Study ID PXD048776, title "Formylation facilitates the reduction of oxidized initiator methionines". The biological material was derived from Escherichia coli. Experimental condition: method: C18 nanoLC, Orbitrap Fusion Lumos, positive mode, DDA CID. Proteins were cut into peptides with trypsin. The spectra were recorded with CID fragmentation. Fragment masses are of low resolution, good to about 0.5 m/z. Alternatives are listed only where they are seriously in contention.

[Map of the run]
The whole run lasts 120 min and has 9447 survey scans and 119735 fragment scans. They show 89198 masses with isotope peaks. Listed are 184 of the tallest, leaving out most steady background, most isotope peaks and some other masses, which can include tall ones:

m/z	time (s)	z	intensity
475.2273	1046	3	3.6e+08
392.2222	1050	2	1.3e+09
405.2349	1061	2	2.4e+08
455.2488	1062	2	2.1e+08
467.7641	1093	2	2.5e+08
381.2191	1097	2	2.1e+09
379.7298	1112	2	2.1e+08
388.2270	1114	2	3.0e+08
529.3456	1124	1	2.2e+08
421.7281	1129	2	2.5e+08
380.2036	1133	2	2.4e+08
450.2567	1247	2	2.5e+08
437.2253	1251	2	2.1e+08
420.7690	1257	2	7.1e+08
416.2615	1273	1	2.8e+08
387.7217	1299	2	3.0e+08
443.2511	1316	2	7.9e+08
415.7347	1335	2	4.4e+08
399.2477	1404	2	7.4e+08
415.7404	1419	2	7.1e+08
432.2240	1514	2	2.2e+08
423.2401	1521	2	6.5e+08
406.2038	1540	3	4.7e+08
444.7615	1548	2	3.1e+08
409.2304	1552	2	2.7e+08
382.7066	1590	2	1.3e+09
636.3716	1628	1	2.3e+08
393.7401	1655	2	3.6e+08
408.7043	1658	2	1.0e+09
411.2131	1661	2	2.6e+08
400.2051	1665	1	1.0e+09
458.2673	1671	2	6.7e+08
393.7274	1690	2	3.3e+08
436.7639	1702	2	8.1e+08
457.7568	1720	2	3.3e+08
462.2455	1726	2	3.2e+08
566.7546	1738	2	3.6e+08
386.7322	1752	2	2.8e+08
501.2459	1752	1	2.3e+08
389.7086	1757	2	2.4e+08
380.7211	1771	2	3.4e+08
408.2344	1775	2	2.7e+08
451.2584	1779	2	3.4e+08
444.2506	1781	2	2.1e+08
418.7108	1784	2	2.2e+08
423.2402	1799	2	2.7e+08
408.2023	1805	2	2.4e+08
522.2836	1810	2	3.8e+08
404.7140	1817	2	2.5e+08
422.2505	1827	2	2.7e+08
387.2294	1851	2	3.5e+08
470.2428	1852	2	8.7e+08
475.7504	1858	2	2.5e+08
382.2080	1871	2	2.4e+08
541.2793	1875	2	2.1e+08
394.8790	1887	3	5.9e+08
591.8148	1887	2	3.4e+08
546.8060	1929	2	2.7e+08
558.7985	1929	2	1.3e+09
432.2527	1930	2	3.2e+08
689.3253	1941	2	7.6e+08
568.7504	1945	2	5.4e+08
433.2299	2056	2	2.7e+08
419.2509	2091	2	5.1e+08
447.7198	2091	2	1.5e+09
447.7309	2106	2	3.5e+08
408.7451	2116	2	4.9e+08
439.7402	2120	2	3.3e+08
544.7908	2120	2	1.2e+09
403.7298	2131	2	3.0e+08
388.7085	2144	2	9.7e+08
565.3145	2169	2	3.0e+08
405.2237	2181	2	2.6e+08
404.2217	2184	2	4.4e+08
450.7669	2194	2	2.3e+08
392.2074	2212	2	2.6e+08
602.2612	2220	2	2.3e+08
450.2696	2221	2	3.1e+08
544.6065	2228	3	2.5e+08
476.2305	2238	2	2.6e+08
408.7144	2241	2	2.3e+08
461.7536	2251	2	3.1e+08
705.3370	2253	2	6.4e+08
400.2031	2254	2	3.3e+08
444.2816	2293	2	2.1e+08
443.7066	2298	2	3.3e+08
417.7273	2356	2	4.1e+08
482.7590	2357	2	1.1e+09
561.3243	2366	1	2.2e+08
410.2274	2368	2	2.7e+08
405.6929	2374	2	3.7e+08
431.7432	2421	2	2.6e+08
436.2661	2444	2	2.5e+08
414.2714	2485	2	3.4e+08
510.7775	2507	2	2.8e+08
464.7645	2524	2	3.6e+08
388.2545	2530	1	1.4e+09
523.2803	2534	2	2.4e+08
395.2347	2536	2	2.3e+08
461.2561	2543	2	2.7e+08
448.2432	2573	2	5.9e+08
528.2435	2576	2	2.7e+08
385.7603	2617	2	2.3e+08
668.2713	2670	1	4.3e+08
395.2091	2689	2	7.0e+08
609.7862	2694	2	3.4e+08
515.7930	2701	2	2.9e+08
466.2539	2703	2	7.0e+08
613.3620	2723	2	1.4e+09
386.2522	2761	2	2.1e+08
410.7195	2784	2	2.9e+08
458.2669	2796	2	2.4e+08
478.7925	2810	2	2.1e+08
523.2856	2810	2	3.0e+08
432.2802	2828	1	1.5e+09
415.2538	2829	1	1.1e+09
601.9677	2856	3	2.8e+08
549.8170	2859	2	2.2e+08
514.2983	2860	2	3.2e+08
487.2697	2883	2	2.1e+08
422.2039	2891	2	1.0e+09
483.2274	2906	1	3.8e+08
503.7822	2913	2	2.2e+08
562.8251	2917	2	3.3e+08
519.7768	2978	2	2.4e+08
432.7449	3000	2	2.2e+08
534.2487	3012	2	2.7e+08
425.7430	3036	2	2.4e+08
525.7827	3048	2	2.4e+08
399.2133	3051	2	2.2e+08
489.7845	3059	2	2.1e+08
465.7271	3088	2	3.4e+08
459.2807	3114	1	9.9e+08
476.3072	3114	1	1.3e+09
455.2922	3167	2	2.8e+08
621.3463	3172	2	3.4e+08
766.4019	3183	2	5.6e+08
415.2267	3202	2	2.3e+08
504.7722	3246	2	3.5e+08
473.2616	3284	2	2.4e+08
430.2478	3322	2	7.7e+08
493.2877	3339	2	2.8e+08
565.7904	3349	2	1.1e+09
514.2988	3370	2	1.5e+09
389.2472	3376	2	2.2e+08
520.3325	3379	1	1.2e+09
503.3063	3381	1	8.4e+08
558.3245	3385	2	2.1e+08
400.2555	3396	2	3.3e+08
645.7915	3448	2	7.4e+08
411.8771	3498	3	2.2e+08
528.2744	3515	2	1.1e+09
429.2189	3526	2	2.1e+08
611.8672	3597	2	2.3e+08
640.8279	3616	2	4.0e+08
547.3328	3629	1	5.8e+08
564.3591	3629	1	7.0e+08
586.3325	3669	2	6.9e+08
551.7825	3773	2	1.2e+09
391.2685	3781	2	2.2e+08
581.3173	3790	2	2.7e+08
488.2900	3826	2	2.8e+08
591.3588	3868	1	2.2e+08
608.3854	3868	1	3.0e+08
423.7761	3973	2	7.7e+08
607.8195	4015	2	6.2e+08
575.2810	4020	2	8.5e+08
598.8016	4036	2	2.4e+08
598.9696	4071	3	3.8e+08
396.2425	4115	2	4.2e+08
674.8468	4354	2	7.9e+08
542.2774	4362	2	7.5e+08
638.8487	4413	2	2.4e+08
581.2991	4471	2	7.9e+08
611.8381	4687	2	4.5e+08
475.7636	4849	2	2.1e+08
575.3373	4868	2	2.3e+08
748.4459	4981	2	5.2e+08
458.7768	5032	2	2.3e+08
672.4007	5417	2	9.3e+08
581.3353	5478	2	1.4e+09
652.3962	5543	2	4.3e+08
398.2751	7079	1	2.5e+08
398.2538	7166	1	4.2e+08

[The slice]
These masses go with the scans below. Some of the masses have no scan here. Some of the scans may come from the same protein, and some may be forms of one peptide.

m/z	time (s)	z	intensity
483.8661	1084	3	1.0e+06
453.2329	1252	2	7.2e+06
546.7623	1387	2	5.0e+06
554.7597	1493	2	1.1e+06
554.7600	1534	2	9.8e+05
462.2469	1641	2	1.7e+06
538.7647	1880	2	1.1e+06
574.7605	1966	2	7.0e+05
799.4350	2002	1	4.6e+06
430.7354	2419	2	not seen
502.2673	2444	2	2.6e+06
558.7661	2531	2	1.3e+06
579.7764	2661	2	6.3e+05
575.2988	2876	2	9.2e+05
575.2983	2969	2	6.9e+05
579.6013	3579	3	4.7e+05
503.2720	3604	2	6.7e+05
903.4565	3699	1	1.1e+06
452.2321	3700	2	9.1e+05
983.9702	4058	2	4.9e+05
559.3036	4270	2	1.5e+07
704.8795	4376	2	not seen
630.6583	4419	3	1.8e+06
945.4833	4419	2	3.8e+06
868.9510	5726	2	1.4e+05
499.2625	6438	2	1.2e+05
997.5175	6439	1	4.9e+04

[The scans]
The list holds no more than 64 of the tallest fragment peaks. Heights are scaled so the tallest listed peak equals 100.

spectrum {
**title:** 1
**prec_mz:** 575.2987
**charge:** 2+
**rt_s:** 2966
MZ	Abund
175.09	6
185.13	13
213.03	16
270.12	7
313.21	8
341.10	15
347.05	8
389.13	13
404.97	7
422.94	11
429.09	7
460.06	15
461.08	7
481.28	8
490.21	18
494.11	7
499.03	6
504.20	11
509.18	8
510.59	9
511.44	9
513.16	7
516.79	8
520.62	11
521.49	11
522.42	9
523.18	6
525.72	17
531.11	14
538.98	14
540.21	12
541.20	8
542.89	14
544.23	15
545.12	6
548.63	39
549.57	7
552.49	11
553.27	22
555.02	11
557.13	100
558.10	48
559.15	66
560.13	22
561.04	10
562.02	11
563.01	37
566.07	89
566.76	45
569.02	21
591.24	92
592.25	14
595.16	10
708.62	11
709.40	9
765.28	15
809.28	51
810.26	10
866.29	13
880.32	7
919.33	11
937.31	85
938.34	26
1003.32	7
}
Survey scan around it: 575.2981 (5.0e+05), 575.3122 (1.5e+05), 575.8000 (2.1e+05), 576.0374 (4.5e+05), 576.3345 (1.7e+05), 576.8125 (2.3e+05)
Annotated peaks:
- y1, 175.09
- y3, 389.13
- y4, 504.20
- y5, 591.24
- y6, 809.28
- y6²⁺, 404.97
- y7, 880.32
- y8, 937.31
- y9²⁺, 525.72
- b2, 213.03
- b3, 270.12
- b4, 341.10
- b5, 559.15
- y8-H2O, 919.33
- a2, 185.13
- a4, 313.21
- prec-H2O²⁺, 566.07
- b5 M+1, 560.13
- y5 M+1, 592.25
- y6 M+1, 810.26
- y8 M+1, 938.34
Best candidate: VLGAW[Dioxidation]SDLTR [90%]

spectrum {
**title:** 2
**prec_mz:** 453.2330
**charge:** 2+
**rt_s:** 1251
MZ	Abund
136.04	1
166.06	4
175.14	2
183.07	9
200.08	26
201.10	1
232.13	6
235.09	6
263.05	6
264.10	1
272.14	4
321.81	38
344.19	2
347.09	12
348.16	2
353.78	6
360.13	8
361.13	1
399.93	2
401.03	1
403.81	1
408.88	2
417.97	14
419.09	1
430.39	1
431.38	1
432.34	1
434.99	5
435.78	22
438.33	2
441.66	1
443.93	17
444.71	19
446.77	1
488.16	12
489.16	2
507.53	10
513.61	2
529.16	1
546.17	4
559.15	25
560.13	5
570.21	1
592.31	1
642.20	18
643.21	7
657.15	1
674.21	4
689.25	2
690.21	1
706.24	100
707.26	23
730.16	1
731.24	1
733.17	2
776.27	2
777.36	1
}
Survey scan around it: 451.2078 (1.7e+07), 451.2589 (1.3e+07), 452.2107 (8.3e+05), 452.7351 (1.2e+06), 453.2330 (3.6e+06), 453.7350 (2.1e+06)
Annotated peaks:
- y2, 232.13
- y3, 360.13
- y4, 488.16
- y5, 559.15
- y6, 706.24
- y6²⁺, 353.78
- b2, 200.08
- b3, 347.09
- b5, 546.17
- b6, 674.21
- y6-NH3, 689.25
- b2-NH3, 183.07
- b4 or y7²⁺, 417.97
- prec-H2O²⁺, 443.93
- y3 M+1, 361.13
- y4 M+1, 489.16
- y5 M+1, 560.13
- y6-NH3 M+1, 690.21
- y6 M+1, 707.26
Best candidate: AQFAQQGR [99%]

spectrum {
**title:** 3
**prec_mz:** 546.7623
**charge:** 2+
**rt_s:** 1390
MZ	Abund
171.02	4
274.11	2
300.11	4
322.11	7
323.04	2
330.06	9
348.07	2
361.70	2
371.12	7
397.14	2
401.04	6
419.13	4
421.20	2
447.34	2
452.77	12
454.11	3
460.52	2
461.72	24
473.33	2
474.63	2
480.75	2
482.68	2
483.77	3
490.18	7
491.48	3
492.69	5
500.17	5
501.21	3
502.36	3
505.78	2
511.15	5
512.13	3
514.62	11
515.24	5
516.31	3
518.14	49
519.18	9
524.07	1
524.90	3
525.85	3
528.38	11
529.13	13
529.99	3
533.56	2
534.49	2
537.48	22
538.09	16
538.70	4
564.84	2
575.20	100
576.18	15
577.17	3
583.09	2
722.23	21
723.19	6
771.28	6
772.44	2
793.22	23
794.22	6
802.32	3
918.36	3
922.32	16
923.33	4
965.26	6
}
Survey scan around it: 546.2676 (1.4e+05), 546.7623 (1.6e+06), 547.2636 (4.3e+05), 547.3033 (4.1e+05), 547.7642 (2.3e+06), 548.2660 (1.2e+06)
Annotated peaks:
- y2, 322.11
- y3, 421.20
- y5, 575.20
- y6, 722.23
- y7, 793.22
- y8, 922.32
- y8²⁺, 461.72
- y9²⁺, 511.15
- b2, 171.02
- b3, 300.11
- b4, 371.12
- b5, 518.14
- b8, 771.28
- b9, 918.36
- y8-H2O²⁺, 452.77
- b5-H2O, 500.17
- a5, 490.18
- prec-H2O²⁺, 537.48
- b5 M+1, 519.18
- y5 M+1, 576.18
- y6 M+1, 723.19
- b8 M+1, 772.44
- y7 M+1, 794.22
- y8 M+1, 923.33
Best candidate: AVEAM[Oxidation]PGVM[Oxidation]R [99%]

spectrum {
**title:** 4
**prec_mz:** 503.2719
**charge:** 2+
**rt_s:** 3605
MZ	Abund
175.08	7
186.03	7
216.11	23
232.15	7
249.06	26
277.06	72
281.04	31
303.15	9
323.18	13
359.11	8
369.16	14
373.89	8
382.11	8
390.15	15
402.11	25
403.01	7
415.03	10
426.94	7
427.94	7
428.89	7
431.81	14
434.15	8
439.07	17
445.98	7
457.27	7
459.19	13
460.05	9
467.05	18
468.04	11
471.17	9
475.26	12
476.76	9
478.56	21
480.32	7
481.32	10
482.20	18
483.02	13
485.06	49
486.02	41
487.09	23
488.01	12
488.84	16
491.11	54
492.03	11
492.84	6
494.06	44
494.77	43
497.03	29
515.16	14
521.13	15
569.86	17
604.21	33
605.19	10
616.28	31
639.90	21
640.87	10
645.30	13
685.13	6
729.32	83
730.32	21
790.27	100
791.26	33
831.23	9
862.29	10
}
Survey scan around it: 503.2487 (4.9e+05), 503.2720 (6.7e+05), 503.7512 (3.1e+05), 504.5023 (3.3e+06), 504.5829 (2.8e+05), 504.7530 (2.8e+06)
Annotated peaks:
- y1, 175.08
- y3, 359.11
- y5, 616.28
- y6, 729.32
- b2, 277.06
- b3, 390.15
- b7, 831.23
- a2, 249.06
- prec-H2O²⁺, 494.06
- y6 M+1, 730.32
Best candidate: FEIEQAIR [99%]

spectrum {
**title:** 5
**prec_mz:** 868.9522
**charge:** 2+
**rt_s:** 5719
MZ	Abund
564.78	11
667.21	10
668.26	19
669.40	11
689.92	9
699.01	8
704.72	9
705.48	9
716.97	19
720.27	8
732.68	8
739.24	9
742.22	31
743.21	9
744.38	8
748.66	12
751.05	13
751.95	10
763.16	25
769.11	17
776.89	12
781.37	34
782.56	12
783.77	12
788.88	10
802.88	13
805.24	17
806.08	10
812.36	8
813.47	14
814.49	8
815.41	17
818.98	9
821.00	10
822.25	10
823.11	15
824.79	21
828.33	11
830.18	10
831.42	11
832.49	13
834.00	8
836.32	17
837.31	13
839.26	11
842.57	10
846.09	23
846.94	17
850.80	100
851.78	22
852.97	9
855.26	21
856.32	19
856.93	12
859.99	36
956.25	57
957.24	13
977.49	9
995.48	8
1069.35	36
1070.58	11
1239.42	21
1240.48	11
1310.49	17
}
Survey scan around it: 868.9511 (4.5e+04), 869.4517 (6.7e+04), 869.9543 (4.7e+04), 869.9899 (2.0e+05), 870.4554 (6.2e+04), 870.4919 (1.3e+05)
Annotated peaks:
- y6, 742.22
- y7, 855.26
- y8, 956.25
- y9, 1069.35
- y11, 1239.42
- y12, 1310.49
- y13²⁺, 720.27
- y14²⁺, 776.89
- y15²⁺, 812.36
- b7, 668.26
- b8, 781.37
- b10, 995.48
- b10-H2O, 977.49
- prec-H2O²⁺, 859.99
- b7 M+1, 669.40
- y6 M+1, 743.21
- b8 M+1, 782.56
- y8 M+1, 957.24
- y11 M+1, 1240.48
Best candidate: LALEAGLLTLDDDYSK [99%]

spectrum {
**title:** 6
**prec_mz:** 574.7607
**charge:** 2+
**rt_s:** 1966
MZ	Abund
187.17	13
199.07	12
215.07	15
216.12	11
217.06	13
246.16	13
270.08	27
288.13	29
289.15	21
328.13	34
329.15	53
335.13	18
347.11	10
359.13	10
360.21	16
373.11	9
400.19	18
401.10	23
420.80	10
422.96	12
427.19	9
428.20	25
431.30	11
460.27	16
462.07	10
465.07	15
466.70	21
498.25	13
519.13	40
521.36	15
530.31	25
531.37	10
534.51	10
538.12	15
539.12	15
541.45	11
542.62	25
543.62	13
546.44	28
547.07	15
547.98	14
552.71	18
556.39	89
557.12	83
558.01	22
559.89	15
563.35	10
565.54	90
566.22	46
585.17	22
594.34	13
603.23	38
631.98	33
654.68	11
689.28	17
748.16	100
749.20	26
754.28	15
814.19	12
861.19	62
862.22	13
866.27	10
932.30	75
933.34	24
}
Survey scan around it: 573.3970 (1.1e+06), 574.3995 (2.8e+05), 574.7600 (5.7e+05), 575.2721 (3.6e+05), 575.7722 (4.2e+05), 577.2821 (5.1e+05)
Annotated peaks:
- y3, 335.13
- y4, 498.25
- y5, 585.17
- y6, 748.16
- y7, 861.19
- y7²⁺, 431.30
- y8, 932.30
- y8²⁺, 466.70
- b2, 217.06
- b3, 288.13
- b4, 401.10
- b7, 814.19
- b3-H2O, 270.08
- a4, 373.11
- prec-H2O²⁺, 565.54
- y6 M+1, 749.20
- y7 M+1, 862.22
- y8 M+1, 933.34
Best candidate: DTAIM[Dioxidation]SYSTK [90%]

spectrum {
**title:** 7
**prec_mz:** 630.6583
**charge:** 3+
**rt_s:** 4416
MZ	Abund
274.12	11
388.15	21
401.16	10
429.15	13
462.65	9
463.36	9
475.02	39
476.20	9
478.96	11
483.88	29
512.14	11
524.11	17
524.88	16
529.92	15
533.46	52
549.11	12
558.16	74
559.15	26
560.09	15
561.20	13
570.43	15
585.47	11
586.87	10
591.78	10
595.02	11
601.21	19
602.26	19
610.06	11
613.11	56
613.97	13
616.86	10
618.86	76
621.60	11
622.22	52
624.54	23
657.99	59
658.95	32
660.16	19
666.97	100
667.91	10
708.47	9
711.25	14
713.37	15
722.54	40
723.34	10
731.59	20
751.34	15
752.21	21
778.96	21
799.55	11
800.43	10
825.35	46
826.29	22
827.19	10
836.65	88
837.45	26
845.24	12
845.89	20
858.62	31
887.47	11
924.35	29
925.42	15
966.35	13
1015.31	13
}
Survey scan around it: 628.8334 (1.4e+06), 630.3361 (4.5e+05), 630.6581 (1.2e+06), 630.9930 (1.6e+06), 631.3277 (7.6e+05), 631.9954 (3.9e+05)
Annotated peaks:
- y2, 274.12
- y3, 388.15
- y4, 475.02
- y5, 622.22
- y6, 751.34
- y9, 966.35
- y9²⁺, 483.88
- y10²⁺, 533.46
- y13²⁺, 666.97
- y16²⁺, 845.24
- b4, 429.15
- b5, 558.16
- b8, 825.35
- b9, 924.35
- b9²⁺, 462.65
- b12²⁺, 570.43
- b14²⁺, 708.47
- b17²⁺, 858.62
- a4, 401.16
- y4 M+1, 476.20
- b5 M+1, 559.15
- b8 M+1, 826.29
- b9 M+1, 925.42
Best candidate: VTDIEPGLVGGTEFSNVR [99%]

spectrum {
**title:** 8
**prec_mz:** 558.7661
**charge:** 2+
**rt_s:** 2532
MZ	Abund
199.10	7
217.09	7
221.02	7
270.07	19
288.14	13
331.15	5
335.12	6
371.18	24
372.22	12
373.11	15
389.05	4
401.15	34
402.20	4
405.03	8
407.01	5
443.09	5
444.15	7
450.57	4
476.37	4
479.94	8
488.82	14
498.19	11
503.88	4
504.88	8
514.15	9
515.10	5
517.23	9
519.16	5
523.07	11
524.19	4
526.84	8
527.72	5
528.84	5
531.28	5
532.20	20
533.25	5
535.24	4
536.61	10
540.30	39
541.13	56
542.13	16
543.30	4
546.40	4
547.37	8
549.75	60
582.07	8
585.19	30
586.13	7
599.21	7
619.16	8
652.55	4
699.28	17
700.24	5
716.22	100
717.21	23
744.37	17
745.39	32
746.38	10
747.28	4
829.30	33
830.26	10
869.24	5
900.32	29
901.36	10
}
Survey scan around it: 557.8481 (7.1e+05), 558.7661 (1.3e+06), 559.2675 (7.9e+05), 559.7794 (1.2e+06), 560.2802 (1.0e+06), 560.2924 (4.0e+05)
Against scan 6, the neutral mass is about 31.99 Da lighter. The peaks in common include scan 6's b2, b3, b4, y3, y4 and y5. Shifted by that mass: scan 6's y6 to 716.22, y7 to 829.30, y8 to 900.32.
Annotated peaks:
- y3, 335.12
- y4, 498.19
- y5, 585.19
- y6, 716.22
- y7, 829.30
- y8, 900.32
- b2, 217.09
- b3, 288.14
- b4, 401.15
- b5, 532.20
- b6, 619.16
- b8, 869.24
- y6-NH3, 699.28
- b2-H2O, 199.10
- b3-H2O, 270.07
- b5-H2O, 514.15
- a4, 373.11
- prec-H2O²⁺, 549.75
- b4 M+1, 402.20
- b5 M+1, 533.25
- y5 M+1, 586.13
- y6-NH3 M+1, 700.24
- y6 M+1, 717.21
- y7 M+1, 830.26
- y8 M+1, 901.36
Best candidate: DTAIMSYSTK [99%]

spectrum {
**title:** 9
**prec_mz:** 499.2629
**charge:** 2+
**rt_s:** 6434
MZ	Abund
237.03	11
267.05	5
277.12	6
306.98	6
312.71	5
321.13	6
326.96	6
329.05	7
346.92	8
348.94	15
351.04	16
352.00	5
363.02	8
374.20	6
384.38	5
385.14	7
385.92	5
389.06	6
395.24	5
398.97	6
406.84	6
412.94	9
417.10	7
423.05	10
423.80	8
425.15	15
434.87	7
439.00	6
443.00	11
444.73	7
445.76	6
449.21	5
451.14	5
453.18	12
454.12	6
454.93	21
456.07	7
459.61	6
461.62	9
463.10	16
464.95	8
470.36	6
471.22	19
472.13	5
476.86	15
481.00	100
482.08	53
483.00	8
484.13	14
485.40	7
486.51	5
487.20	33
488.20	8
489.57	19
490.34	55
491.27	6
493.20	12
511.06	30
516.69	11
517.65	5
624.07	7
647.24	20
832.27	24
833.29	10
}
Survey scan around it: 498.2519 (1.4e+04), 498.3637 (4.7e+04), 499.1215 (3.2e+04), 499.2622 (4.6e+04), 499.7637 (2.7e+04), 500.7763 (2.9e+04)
Annotated peaks:
- y2, 237.03
- y4, 351.04
- y5, 511.06
- b3, 374.20
- b4, 487.20
- b5, 647.24
- b8, 832.27
- prec-H2O²⁺, 490.34
- y4 M+1, 352.00
- b4 M+1, 488.20
- b8 M+1, 833.29
Best candidate: ILFIC[Carbamidomethyl]GGAF [98%]

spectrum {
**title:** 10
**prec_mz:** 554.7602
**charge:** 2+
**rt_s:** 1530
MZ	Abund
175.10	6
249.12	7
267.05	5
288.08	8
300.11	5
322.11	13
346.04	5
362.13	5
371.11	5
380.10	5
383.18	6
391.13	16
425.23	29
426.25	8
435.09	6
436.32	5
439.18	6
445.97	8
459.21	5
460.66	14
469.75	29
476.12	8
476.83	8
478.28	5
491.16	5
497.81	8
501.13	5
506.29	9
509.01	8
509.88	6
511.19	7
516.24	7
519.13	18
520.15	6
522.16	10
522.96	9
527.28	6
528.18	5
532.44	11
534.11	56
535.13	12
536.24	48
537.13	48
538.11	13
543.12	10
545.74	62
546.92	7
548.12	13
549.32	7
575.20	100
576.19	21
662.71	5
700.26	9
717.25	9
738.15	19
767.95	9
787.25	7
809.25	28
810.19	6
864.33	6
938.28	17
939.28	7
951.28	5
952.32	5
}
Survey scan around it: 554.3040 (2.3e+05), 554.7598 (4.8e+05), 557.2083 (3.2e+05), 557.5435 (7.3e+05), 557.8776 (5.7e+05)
Against scan 3, this peptide measures about 16.00 Da heavier. Recurring here: scan 3's b3, b4, y2 and y5. Moved by the same mass: scan 3's b5 to 534.11, b8 to 787.25, y6 to 738.15, y7 to 809.25, y8 to 938.28.
Annotated peaks:
- y1, 175.10
- y2, 322.11
- y4, 478.28
- y5, 575.20
- y5²⁺, 288.08
- y6, 738.15
- y7, 809.25
- y8, 938.28
- y8²⁺, 469.75
- y9²⁺, 519.13
- b3, 300.11
- b4, 371.11
- b5, 534.11
- b8, 787.25
- y8-H2O²⁺, 460.66
- prec-H2O²⁺, 545.74
- b5 M+1, 535.13
- y5 M+1, 576.19
- y7 M+1, 810.19
- y8 M+1, 939.28
Best candidate: AVEAM[Dioxidation]PGVM[Oxidation]R [90%]

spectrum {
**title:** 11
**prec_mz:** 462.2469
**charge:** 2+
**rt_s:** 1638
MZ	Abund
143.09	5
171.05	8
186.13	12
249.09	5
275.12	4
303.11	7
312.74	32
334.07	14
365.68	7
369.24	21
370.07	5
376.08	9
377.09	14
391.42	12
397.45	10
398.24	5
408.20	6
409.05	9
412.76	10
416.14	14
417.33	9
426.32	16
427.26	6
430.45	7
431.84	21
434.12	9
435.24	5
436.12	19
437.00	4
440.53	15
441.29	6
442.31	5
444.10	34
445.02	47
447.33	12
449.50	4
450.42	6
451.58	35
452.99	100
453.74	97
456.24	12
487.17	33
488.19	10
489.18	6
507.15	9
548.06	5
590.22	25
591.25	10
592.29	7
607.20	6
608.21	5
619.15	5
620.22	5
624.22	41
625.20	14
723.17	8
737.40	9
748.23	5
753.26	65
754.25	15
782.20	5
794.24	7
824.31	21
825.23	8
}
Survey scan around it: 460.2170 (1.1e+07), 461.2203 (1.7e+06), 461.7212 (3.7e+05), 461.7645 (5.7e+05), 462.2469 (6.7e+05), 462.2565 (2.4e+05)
Annotated peaks:
- y3, 275.12
- y4, 376.08
- y6, 590.22
- y7, 753.26
- y7²⁺, 377.09
- y8, 824.31
- y8²⁺, 412.76
- b2, 171.05
- b3, 334.07
- b5, 548.06
- a2, 143.09
- prec-H2O²⁺, 452.99
- y6 M+1, 591.25
- y7 M+1, 754.25
- y8 M+1, 825.23
Best candidate: VAM[Dioxidation]TLTGAK [90%]

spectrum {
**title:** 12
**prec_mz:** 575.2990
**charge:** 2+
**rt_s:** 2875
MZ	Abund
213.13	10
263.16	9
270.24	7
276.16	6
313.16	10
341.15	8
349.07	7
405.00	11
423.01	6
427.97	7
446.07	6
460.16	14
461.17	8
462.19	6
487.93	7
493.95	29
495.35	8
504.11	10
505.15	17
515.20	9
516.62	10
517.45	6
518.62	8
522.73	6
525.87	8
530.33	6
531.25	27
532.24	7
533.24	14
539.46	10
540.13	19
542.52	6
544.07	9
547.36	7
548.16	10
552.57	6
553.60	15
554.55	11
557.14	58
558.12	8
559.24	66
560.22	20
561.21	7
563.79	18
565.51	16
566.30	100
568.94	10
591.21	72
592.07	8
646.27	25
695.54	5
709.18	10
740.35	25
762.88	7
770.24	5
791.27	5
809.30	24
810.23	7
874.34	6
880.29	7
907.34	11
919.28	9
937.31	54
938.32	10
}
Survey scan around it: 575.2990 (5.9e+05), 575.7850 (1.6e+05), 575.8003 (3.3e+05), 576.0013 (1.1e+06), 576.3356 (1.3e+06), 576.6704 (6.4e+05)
The same precursor as scan 1, but 2 min earlier. The peaks in common include scan 1's b4, b5, y4, y5, y6, y7, y8 and y9²⁺.
Annotated peaks:
- y2, 276.16
- y4, 504.11
- y5, 591.21
- y6, 809.30
- y7, 880.29
- y8, 937.31
- y9²⁺, 525.87
- b2, 213.13
- b3, 270.24
- b4, 341.15
- b5, 559.24
- b6, 646.27
- b8, 874.34
- y6-H2O, 791.27
- a4, 313.16
- a5, 531.25
- prec-H2O²⁺, 566.30
- b5 M+1, 560.22
- y5 M+1, 592.07
- y6 M+1, 810.23
- y8 M+1, 938.32
Best candidate: VLGAW[Dioxidation]SDLTR [90%]

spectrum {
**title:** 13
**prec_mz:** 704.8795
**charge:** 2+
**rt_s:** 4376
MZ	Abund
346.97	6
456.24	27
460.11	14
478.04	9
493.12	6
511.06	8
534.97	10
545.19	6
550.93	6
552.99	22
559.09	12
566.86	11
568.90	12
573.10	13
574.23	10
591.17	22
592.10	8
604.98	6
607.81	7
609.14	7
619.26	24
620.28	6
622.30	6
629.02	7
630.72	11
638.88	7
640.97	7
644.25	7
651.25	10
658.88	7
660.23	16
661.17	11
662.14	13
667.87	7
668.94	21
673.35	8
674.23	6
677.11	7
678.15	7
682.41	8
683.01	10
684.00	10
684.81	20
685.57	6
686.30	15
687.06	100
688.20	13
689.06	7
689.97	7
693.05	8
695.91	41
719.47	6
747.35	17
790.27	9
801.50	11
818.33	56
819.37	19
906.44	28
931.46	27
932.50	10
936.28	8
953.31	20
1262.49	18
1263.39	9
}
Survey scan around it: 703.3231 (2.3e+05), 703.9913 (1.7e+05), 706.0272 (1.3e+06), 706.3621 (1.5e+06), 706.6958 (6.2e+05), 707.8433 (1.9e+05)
Annotated peaks:
- y4, 456.24
- y5, 619.26
- y6, 747.35
- y7, 818.33
- y8, 931.46
- b4, 478.04
- b5, 591.17
- b6, 662.14
- b7, 790.27
- b8, 953.31
- b11, 1262.49
- b3-H2O, 346.97
- b4-H2O, 460.11
- b5-H2O, 573.10
- b6-H2O, 644.25
- b8-NH3, 936.28
- prec-H2O²⁺, 695.91
- b5 M+1, 592.10
- y5 M+1, 620.28
- y7 M+1, 819.37
- y8 M+1, 932.50
- b11 M+1, 1263.39
Best candidate: M[Dioxidation]NSLIAQYPLVK [85%]

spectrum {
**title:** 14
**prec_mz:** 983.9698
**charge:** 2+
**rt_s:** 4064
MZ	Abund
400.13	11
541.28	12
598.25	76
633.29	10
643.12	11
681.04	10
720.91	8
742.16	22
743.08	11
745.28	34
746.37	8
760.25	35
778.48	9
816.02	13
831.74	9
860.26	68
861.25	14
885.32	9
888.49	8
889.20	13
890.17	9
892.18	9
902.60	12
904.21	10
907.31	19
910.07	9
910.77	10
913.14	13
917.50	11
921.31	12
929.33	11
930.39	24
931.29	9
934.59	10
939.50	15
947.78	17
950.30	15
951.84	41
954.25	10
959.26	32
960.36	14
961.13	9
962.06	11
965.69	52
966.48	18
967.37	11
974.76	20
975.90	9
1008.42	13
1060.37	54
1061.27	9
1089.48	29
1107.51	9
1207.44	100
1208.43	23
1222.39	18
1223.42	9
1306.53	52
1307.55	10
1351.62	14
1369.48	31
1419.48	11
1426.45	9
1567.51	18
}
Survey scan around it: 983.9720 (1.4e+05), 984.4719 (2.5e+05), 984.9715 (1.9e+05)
Annotated peaks:
- y4, 400.13
- y6, 598.25
- y7, 745.28
- y8, 860.26
- y9, 959.26
- y10, 1060.37
- y11, 1207.44
- y12, 1306.53
- y13, 1419.48
- b8, 760.25
- b9, 907.31
- b10, 1008.42
- b11, 1107.51
- b12, 1222.39
- b13, 1369.48
- b15, 1567.51
- b7-H2O, 643.12
- b8-H2O, 742.16
- b9-H2O, 889.20
- b11-H2O, 1089.48
- prec-H2O²⁺, 974.76
- b8-H2O M+1, 743.08
- y7 M+1, 746.37
- y8 M+1, 861.25
- b9-H2O M+1, 890.17
- y9 M+1, 960.36
- y10 M+1, 1061.27
- y11 M+1, 1208.43
- b12 M+1, 1223.42
- y12 M+1, 1307.55
Best candidate: AAGC[Carbamidomethyl]STLVFTVDM[Oxidation]PTPGAR [99%]

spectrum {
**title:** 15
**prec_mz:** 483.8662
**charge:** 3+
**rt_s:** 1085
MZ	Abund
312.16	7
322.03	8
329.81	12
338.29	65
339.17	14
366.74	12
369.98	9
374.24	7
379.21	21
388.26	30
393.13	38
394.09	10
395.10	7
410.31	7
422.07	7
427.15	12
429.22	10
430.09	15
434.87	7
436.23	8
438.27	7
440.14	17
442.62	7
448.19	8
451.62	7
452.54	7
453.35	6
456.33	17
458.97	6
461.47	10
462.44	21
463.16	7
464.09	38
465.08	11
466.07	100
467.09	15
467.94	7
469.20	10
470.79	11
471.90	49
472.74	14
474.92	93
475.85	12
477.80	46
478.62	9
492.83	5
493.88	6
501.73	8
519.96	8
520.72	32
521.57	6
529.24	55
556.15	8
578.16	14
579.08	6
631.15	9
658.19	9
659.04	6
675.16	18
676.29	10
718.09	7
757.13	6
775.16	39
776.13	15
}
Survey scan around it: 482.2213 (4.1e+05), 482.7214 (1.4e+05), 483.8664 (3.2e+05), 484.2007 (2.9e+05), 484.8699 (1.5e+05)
Annotated peaks:
- y2, 322.03
- y3, 393.13
- y4, 464.09
- y5, 578.16
- y6, 675.16
- y6²⁺, 338.29
- y7²⁺, 366.74
- b6, 631.15
- b7, 718.09
- b8, 775.16
- b8²⁺, 388.26
- b11²⁺, 529.24
- y6-NH3, 658.19
- b8-H2O, 757.13
- b8-H2O²⁺, 379.21
- prec-H2O³⁺, 477.80
- y3 M+1, 394.09
- y4 M+1, 465.08
- y5 M+1, 579.08
- y6 M+1, 676.29
- b8 M+1, 776.13
Best candidate: DAHSGM[Dioxidation]SGPNAAM[Oxidation]R [80%]

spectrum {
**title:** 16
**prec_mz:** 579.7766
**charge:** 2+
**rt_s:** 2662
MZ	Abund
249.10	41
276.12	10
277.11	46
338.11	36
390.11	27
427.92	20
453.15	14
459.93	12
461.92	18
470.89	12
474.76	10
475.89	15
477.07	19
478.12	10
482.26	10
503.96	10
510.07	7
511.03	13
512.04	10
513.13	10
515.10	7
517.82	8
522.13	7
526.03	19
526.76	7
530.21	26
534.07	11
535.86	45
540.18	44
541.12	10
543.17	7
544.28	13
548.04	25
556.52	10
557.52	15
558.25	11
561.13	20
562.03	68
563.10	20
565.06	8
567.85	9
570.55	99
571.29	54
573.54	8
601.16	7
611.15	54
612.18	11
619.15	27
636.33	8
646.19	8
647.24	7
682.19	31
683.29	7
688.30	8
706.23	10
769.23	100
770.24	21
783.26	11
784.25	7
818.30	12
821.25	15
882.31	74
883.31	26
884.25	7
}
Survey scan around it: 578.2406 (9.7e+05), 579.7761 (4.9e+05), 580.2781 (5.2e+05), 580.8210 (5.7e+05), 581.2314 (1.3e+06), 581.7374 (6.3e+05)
Annotated peaks:
- y2, 338.11
- y3, 453.15
- y4, 540.18
- y5, 611.15
- y6, 682.19
- y7, 769.23
- y8, 882.31
- b2, 277.11
- b3, 390.11
- b4, 477.07
- b6, 619.15
- b7, 706.23
- b8, 821.25
- y4-H2O, 522.13
- b5-H2O, 530.21
- b6-H2O, 601.16
- b7-H2O, 688.30
- a2, 249.10
- prec-H2O²⁺, 570.55
- y4 M+1, 541.12
- y5 M+1, 612.18
- y6 M+1, 683.29
- y7 M+1, 770.24
- y8 M+1, 883.31
Best candidate: M[Dioxidation]IISAASDYR [90%]

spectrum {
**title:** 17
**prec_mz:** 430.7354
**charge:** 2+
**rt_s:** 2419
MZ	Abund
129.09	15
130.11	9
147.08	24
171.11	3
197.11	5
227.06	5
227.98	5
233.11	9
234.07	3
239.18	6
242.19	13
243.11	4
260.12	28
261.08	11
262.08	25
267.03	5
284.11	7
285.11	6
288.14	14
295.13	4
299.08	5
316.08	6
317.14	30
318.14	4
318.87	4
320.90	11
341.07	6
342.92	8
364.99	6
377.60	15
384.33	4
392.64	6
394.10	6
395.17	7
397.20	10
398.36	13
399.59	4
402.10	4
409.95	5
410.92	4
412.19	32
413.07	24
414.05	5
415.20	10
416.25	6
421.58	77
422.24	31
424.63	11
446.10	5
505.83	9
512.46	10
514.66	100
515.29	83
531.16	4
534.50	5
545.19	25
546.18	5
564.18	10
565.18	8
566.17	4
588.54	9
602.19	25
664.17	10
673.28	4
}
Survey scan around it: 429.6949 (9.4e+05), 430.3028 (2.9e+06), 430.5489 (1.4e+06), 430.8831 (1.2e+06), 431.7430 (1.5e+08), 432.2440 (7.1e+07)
Annotated peaks:
- y1, 147.08
- b4, 515.29
- y1-H2O, 129.09
- b3-NH3, 397.20
- prec-H2O²⁺, 421.58
Best candidate: WQVTQAK [45%]

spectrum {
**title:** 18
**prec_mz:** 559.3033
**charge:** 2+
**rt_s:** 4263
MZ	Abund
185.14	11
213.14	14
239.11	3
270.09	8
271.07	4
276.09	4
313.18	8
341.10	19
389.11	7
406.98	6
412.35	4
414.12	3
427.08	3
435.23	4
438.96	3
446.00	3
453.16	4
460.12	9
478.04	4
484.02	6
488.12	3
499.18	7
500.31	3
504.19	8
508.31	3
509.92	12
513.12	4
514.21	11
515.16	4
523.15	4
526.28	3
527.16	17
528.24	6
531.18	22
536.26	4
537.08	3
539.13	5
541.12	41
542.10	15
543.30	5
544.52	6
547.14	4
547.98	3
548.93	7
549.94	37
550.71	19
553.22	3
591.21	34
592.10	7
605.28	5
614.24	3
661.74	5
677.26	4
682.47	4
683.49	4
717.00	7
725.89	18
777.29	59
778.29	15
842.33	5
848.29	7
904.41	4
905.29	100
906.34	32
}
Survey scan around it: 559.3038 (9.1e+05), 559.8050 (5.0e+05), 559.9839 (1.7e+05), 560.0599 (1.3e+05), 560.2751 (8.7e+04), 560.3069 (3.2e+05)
Compared with scan 1, the neutral mass is about 31.99 Da lighter. Recurring here: that scan's b2, b3, b4, y3, y4 and y5. Moved by the same mass, divided by the ion's charge: that scan's b5 to 527.16, y6 to 777.29, y7 to 848.29, y8 to 905.29, y9²⁺ to 509.92.
Annotated peaks:
- y2, 276.09
- y3, 389.11
- y4, 504.19
- y5, 591.21
- y6, 777.29
- y7, 848.29
- y8, 905.29
- y8²⁺, 453.16
- y9²⁺, 509.92
- b2, 213.14
- b3, 270.09
- b4, 341.10
- b5, 527.16
- b6, 614.24
- b8, 842.33
- a2, 185.14
- a4, 313.18
- a5, 499.18
- prec-H2O²⁺, 549.94
- b5 M+1, 528.24
- y5 M+1, 592.10
- y6 M+1, 778.29
- y8 M+1, 906.34
Best candidate: VLGAWSDLTR [99%]

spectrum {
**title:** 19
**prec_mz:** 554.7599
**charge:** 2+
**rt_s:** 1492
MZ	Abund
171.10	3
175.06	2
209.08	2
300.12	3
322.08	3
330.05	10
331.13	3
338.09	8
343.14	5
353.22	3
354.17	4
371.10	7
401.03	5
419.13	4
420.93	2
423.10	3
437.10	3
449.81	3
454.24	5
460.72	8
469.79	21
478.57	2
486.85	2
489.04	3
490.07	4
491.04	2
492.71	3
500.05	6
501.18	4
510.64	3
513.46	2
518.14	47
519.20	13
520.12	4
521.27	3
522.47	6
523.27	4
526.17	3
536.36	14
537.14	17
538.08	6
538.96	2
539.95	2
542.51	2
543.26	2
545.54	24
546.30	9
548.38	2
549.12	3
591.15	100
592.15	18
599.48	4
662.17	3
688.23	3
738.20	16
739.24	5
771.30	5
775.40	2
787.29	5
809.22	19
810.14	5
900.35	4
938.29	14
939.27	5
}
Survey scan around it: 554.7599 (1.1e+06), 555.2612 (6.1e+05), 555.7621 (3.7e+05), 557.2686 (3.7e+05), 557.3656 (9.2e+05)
The same precursor as scan 10. A modification may sit on another residue here, which would move the fragments between the two sites. Shared peaks include that scan's b3, b4, y1, y6, y7, y8 and y8²⁺.
Annotated peaks:
- y1, 175.06
- y2, 338.09
- y3, 437.10
- y5, 591.15
- y6, 738.20
- y7, 809.22
- y8, 938.29
- y8²⁺, 469.79
- b2, 171.10
- b3, 300.12
- b4, 371.10
- b5, 518.14
- b8, 771.30
- y3-H2O, 419.13
- y8-H2O²⁺, 460.72
- b5-H2O, 500.05
- a4, 343.14
- prec-H2O²⁺, 545.54
- y5 M+1, 592.15
- y6 M+1, 739.24
- y7 M+1, 810.14
- y8 M+1, 939.27
Best candidate: AVEAM[Oxidation]PGVM[Dioxidation]R [90%]

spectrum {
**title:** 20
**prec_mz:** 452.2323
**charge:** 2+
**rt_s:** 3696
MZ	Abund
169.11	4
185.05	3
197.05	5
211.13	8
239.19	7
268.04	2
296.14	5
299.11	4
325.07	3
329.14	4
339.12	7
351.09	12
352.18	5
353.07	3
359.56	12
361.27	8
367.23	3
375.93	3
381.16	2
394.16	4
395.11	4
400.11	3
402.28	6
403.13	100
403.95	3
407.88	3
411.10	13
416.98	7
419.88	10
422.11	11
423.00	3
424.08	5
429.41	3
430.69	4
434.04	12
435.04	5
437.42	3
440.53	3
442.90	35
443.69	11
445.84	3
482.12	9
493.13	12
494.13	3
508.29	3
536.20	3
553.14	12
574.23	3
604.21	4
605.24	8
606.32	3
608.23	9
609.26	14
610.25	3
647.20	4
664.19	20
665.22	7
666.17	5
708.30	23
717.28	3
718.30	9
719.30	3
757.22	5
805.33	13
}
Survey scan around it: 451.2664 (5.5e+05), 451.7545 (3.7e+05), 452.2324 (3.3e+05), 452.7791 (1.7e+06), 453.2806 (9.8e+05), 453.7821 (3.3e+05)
Annotated peaks:
- y3, 351.09
- y4, 422.11
- y5, 493.13
- y6, 608.23
- b3, 296.14
- b4, 411.10
- b5, 482.12
- b6, 553.14
- b8, 757.22
- b6-NH3, 536.20
- a3, 268.04
- prec-H2O²⁺, 442.90
- y4 M+1, 423.00
- y5 M+1, 494.13
Best candidate: [Gln->pyro-Glu]-QALDAAGFK [99%]

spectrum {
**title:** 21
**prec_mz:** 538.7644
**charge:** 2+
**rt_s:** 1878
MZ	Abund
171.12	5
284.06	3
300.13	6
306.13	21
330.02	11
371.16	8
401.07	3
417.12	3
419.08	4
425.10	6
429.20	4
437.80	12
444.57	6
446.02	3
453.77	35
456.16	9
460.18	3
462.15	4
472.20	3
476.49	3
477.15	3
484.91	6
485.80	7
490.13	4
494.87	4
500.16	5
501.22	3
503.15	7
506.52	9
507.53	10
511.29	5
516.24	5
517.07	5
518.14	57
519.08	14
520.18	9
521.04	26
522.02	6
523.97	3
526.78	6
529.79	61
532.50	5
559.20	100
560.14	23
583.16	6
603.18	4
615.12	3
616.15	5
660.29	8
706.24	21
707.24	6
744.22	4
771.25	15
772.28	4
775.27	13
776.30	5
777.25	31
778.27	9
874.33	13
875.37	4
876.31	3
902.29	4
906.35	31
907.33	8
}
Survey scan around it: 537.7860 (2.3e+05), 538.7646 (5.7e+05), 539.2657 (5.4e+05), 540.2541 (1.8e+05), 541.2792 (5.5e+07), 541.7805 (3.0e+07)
Against scan 3, this peptide measures about 16.00 Da lighter. Shared peaks include scan 3's b2, b3, b4, b5 and b8. Shifted by that mass: that scan's b9 to 902.29, y2 to 306.13, y5 to 559.20, y6 to 706.24, y7 to 777.25.
Annotated peaks:
- y2, 306.13
- y4, 462.15
- y5, 559.20
- y6, 706.24
- y7, 777.25
- y8, 906.35
- y8²⁺, 453.77
- y9²⁺, 503.15
- b2, 171.12
- b3, 300.13
- b4, 371.16
- b5, 518.14
- b6, 615.12
- b8, 771.25
- b9, 902.29
- b5-H2O, 500.16
- a5, 490.13
- a9, 874.33
- prec-H2O²⁺, 529.79
- b5 M+1, 519.08
- y5 M+1, 560.14
- y6 M+1, 707.24
- b8 M+1, 772.28
- y7 M+1, 778.27
- y8 M+1, 907.33
Best candidate: AVEAM[Oxidation]PGVMR [99%]

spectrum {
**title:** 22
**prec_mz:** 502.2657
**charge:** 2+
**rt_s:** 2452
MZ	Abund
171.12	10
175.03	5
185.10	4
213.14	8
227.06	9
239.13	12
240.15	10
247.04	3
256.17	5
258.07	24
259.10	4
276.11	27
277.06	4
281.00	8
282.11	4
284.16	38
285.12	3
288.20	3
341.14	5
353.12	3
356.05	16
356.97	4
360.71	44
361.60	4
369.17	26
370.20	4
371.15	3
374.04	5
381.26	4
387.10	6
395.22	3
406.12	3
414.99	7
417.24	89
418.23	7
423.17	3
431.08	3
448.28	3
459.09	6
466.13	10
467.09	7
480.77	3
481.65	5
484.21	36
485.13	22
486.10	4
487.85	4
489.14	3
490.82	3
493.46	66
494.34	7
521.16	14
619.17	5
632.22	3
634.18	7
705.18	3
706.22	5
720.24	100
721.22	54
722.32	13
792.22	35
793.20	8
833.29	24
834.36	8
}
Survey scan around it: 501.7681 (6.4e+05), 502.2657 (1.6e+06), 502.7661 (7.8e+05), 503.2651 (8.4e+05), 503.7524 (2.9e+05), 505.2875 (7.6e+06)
Annotated peaks:
- y1, 175.03
- y6, 720.24
- y6²⁺, 360.71
- y7, 833.29
- y7²⁺, 417.24
- b2, 171.12
- b3, 284.16
- b4, 381.26
- a3, 256.17
- prec-H2O²⁺, 493.46
- y6 M+1, 721.22
- y7 M+1, 834.36
Best candidate: AVLPGM[Dioxidation]VER [85%]

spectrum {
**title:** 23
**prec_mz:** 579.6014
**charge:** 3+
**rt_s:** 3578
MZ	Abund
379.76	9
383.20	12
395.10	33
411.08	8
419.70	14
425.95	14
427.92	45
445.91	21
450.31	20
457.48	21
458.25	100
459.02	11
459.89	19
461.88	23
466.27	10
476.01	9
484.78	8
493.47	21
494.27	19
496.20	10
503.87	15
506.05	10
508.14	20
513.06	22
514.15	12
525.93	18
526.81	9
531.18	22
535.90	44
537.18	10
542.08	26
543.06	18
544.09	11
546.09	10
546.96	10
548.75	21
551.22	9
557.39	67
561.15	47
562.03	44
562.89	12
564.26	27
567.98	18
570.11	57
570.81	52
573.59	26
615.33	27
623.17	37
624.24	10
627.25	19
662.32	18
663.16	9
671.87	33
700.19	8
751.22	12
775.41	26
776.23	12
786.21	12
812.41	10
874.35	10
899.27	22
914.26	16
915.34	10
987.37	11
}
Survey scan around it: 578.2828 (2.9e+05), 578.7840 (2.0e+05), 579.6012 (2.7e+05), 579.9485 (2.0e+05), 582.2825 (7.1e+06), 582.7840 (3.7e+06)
Annotated peaks:
- y3, 395.10
- y4, 508.14
- y6, 751.22
- y7²⁺, 419.70
- b7, 786.21
- b8, 899.27
- b8²⁺, 450.31
- b11²⁺, 615.33
- b12²⁺, 671.87
- b13²⁺, 700.19
- y9²⁺ or b10²⁺, 557.39
- y5 or b6, 623.17
Best candidate: DAADHIYLSQDLGM[Dioxidation]R [85%]

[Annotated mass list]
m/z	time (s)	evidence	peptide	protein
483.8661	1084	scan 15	DAHSGM[Dioxidation]SGPNAAM[Oxidation]R (uncertain)	lldD, if the peptide is right
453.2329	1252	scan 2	AQFAQQGR	dsdA
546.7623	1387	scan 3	AVEAM[Oxidation]PGVM[Oxidation]R	hemB
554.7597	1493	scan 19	AVEAM[Oxidation]PGVM[Dioxidation]R	hemB
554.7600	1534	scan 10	AVEAM[Dioxidation]PGVM[Oxidation]R	hemB
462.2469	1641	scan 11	VAM[Dioxidation]TLTGAK	lldD
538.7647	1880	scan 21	AVEAM[Oxidation]PGVMR	hemB
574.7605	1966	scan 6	DTAIM[Dioxidation]SYSTK	hemB
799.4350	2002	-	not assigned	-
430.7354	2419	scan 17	WQVTQAK (only a guess)	cpdB, if the peptide is right
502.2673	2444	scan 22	AVLPGM[Dioxidation]VER	ydfG
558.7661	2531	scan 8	DTAIMSYSTK	hemB
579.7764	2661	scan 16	M[Dioxidation]IISAASDYR	lldD
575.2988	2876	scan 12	VLGAW[Dioxidation]SDLTR	yihX
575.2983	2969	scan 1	VLGAW[Dioxidation]SDLTR	yihX
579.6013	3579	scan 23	DAADHIYLSQDLGM[Dioxidation]R	yihX
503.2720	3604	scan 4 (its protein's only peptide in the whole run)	FEIEQAIR	yajR (rests on one peptide)
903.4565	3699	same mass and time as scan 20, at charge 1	[Gln->pyro-Glu]-QALDAAGFK	hemB
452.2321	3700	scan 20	[Gln->pyro-Glu]-QALDAAGFK	hemB
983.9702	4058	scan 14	AAGC[Carbamidomethyl]STLVFTVDM[Oxidation]PTPGAR	lldD
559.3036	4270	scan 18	VLGAWSDLTR	yihX
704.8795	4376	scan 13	M[Dioxidation]NSLIAQYPLVK	dsdA
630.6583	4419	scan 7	VTDIEPGLVGGTEFSNVR	ydfG
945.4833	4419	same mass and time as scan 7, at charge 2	VTDIEPGLVGGTEFSNVR	ydfG
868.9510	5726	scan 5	LALEAGLLTLDDDYSK	dsdA
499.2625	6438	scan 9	ILFIC[Carbamidomethyl]GGAF	clpX
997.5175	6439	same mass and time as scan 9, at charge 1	ILFIC[Carbamidomethyl]GGAF	clpX

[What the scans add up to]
- Scans 1, 12, 18 and 23: 2 peptides of Alpha-D-glucose 1-phosphate phosphatase YihX (yihX, P0A8Y3). These scans cover residues 19-28 and 126-140 of its 199 residues.
- Scans 2, 5 and 13: 3 peptides of D-serine dehydratase (dsdA, P00926). These scans cover residues 6-17, 133-148 and 257-264 of its 442 residues.
- Scans 3, 6, 8, 10, 19, 20 and 21: 3 peptides of Delta-aminolevulinic acid dehydratase (hemB, P0ACB2). These scans cover residues 46-55 and 177-195 of its 324 residues.
- Scans 7 and 22: 2 peptides of NADP-dependent 3-hydroxy acid dehydrogenase YdfG (ydfG, P39831). These scans cover residues 116-124 and 172-189 of its 248 residues.
- Scans 11, 14 and 16: 3 peptides of L-lactate dehydrogenase (lldD, P33232). These scans cover residues 1-10, 146-164 and 357-365 of its 396 residues. Scan 15 may belong here too.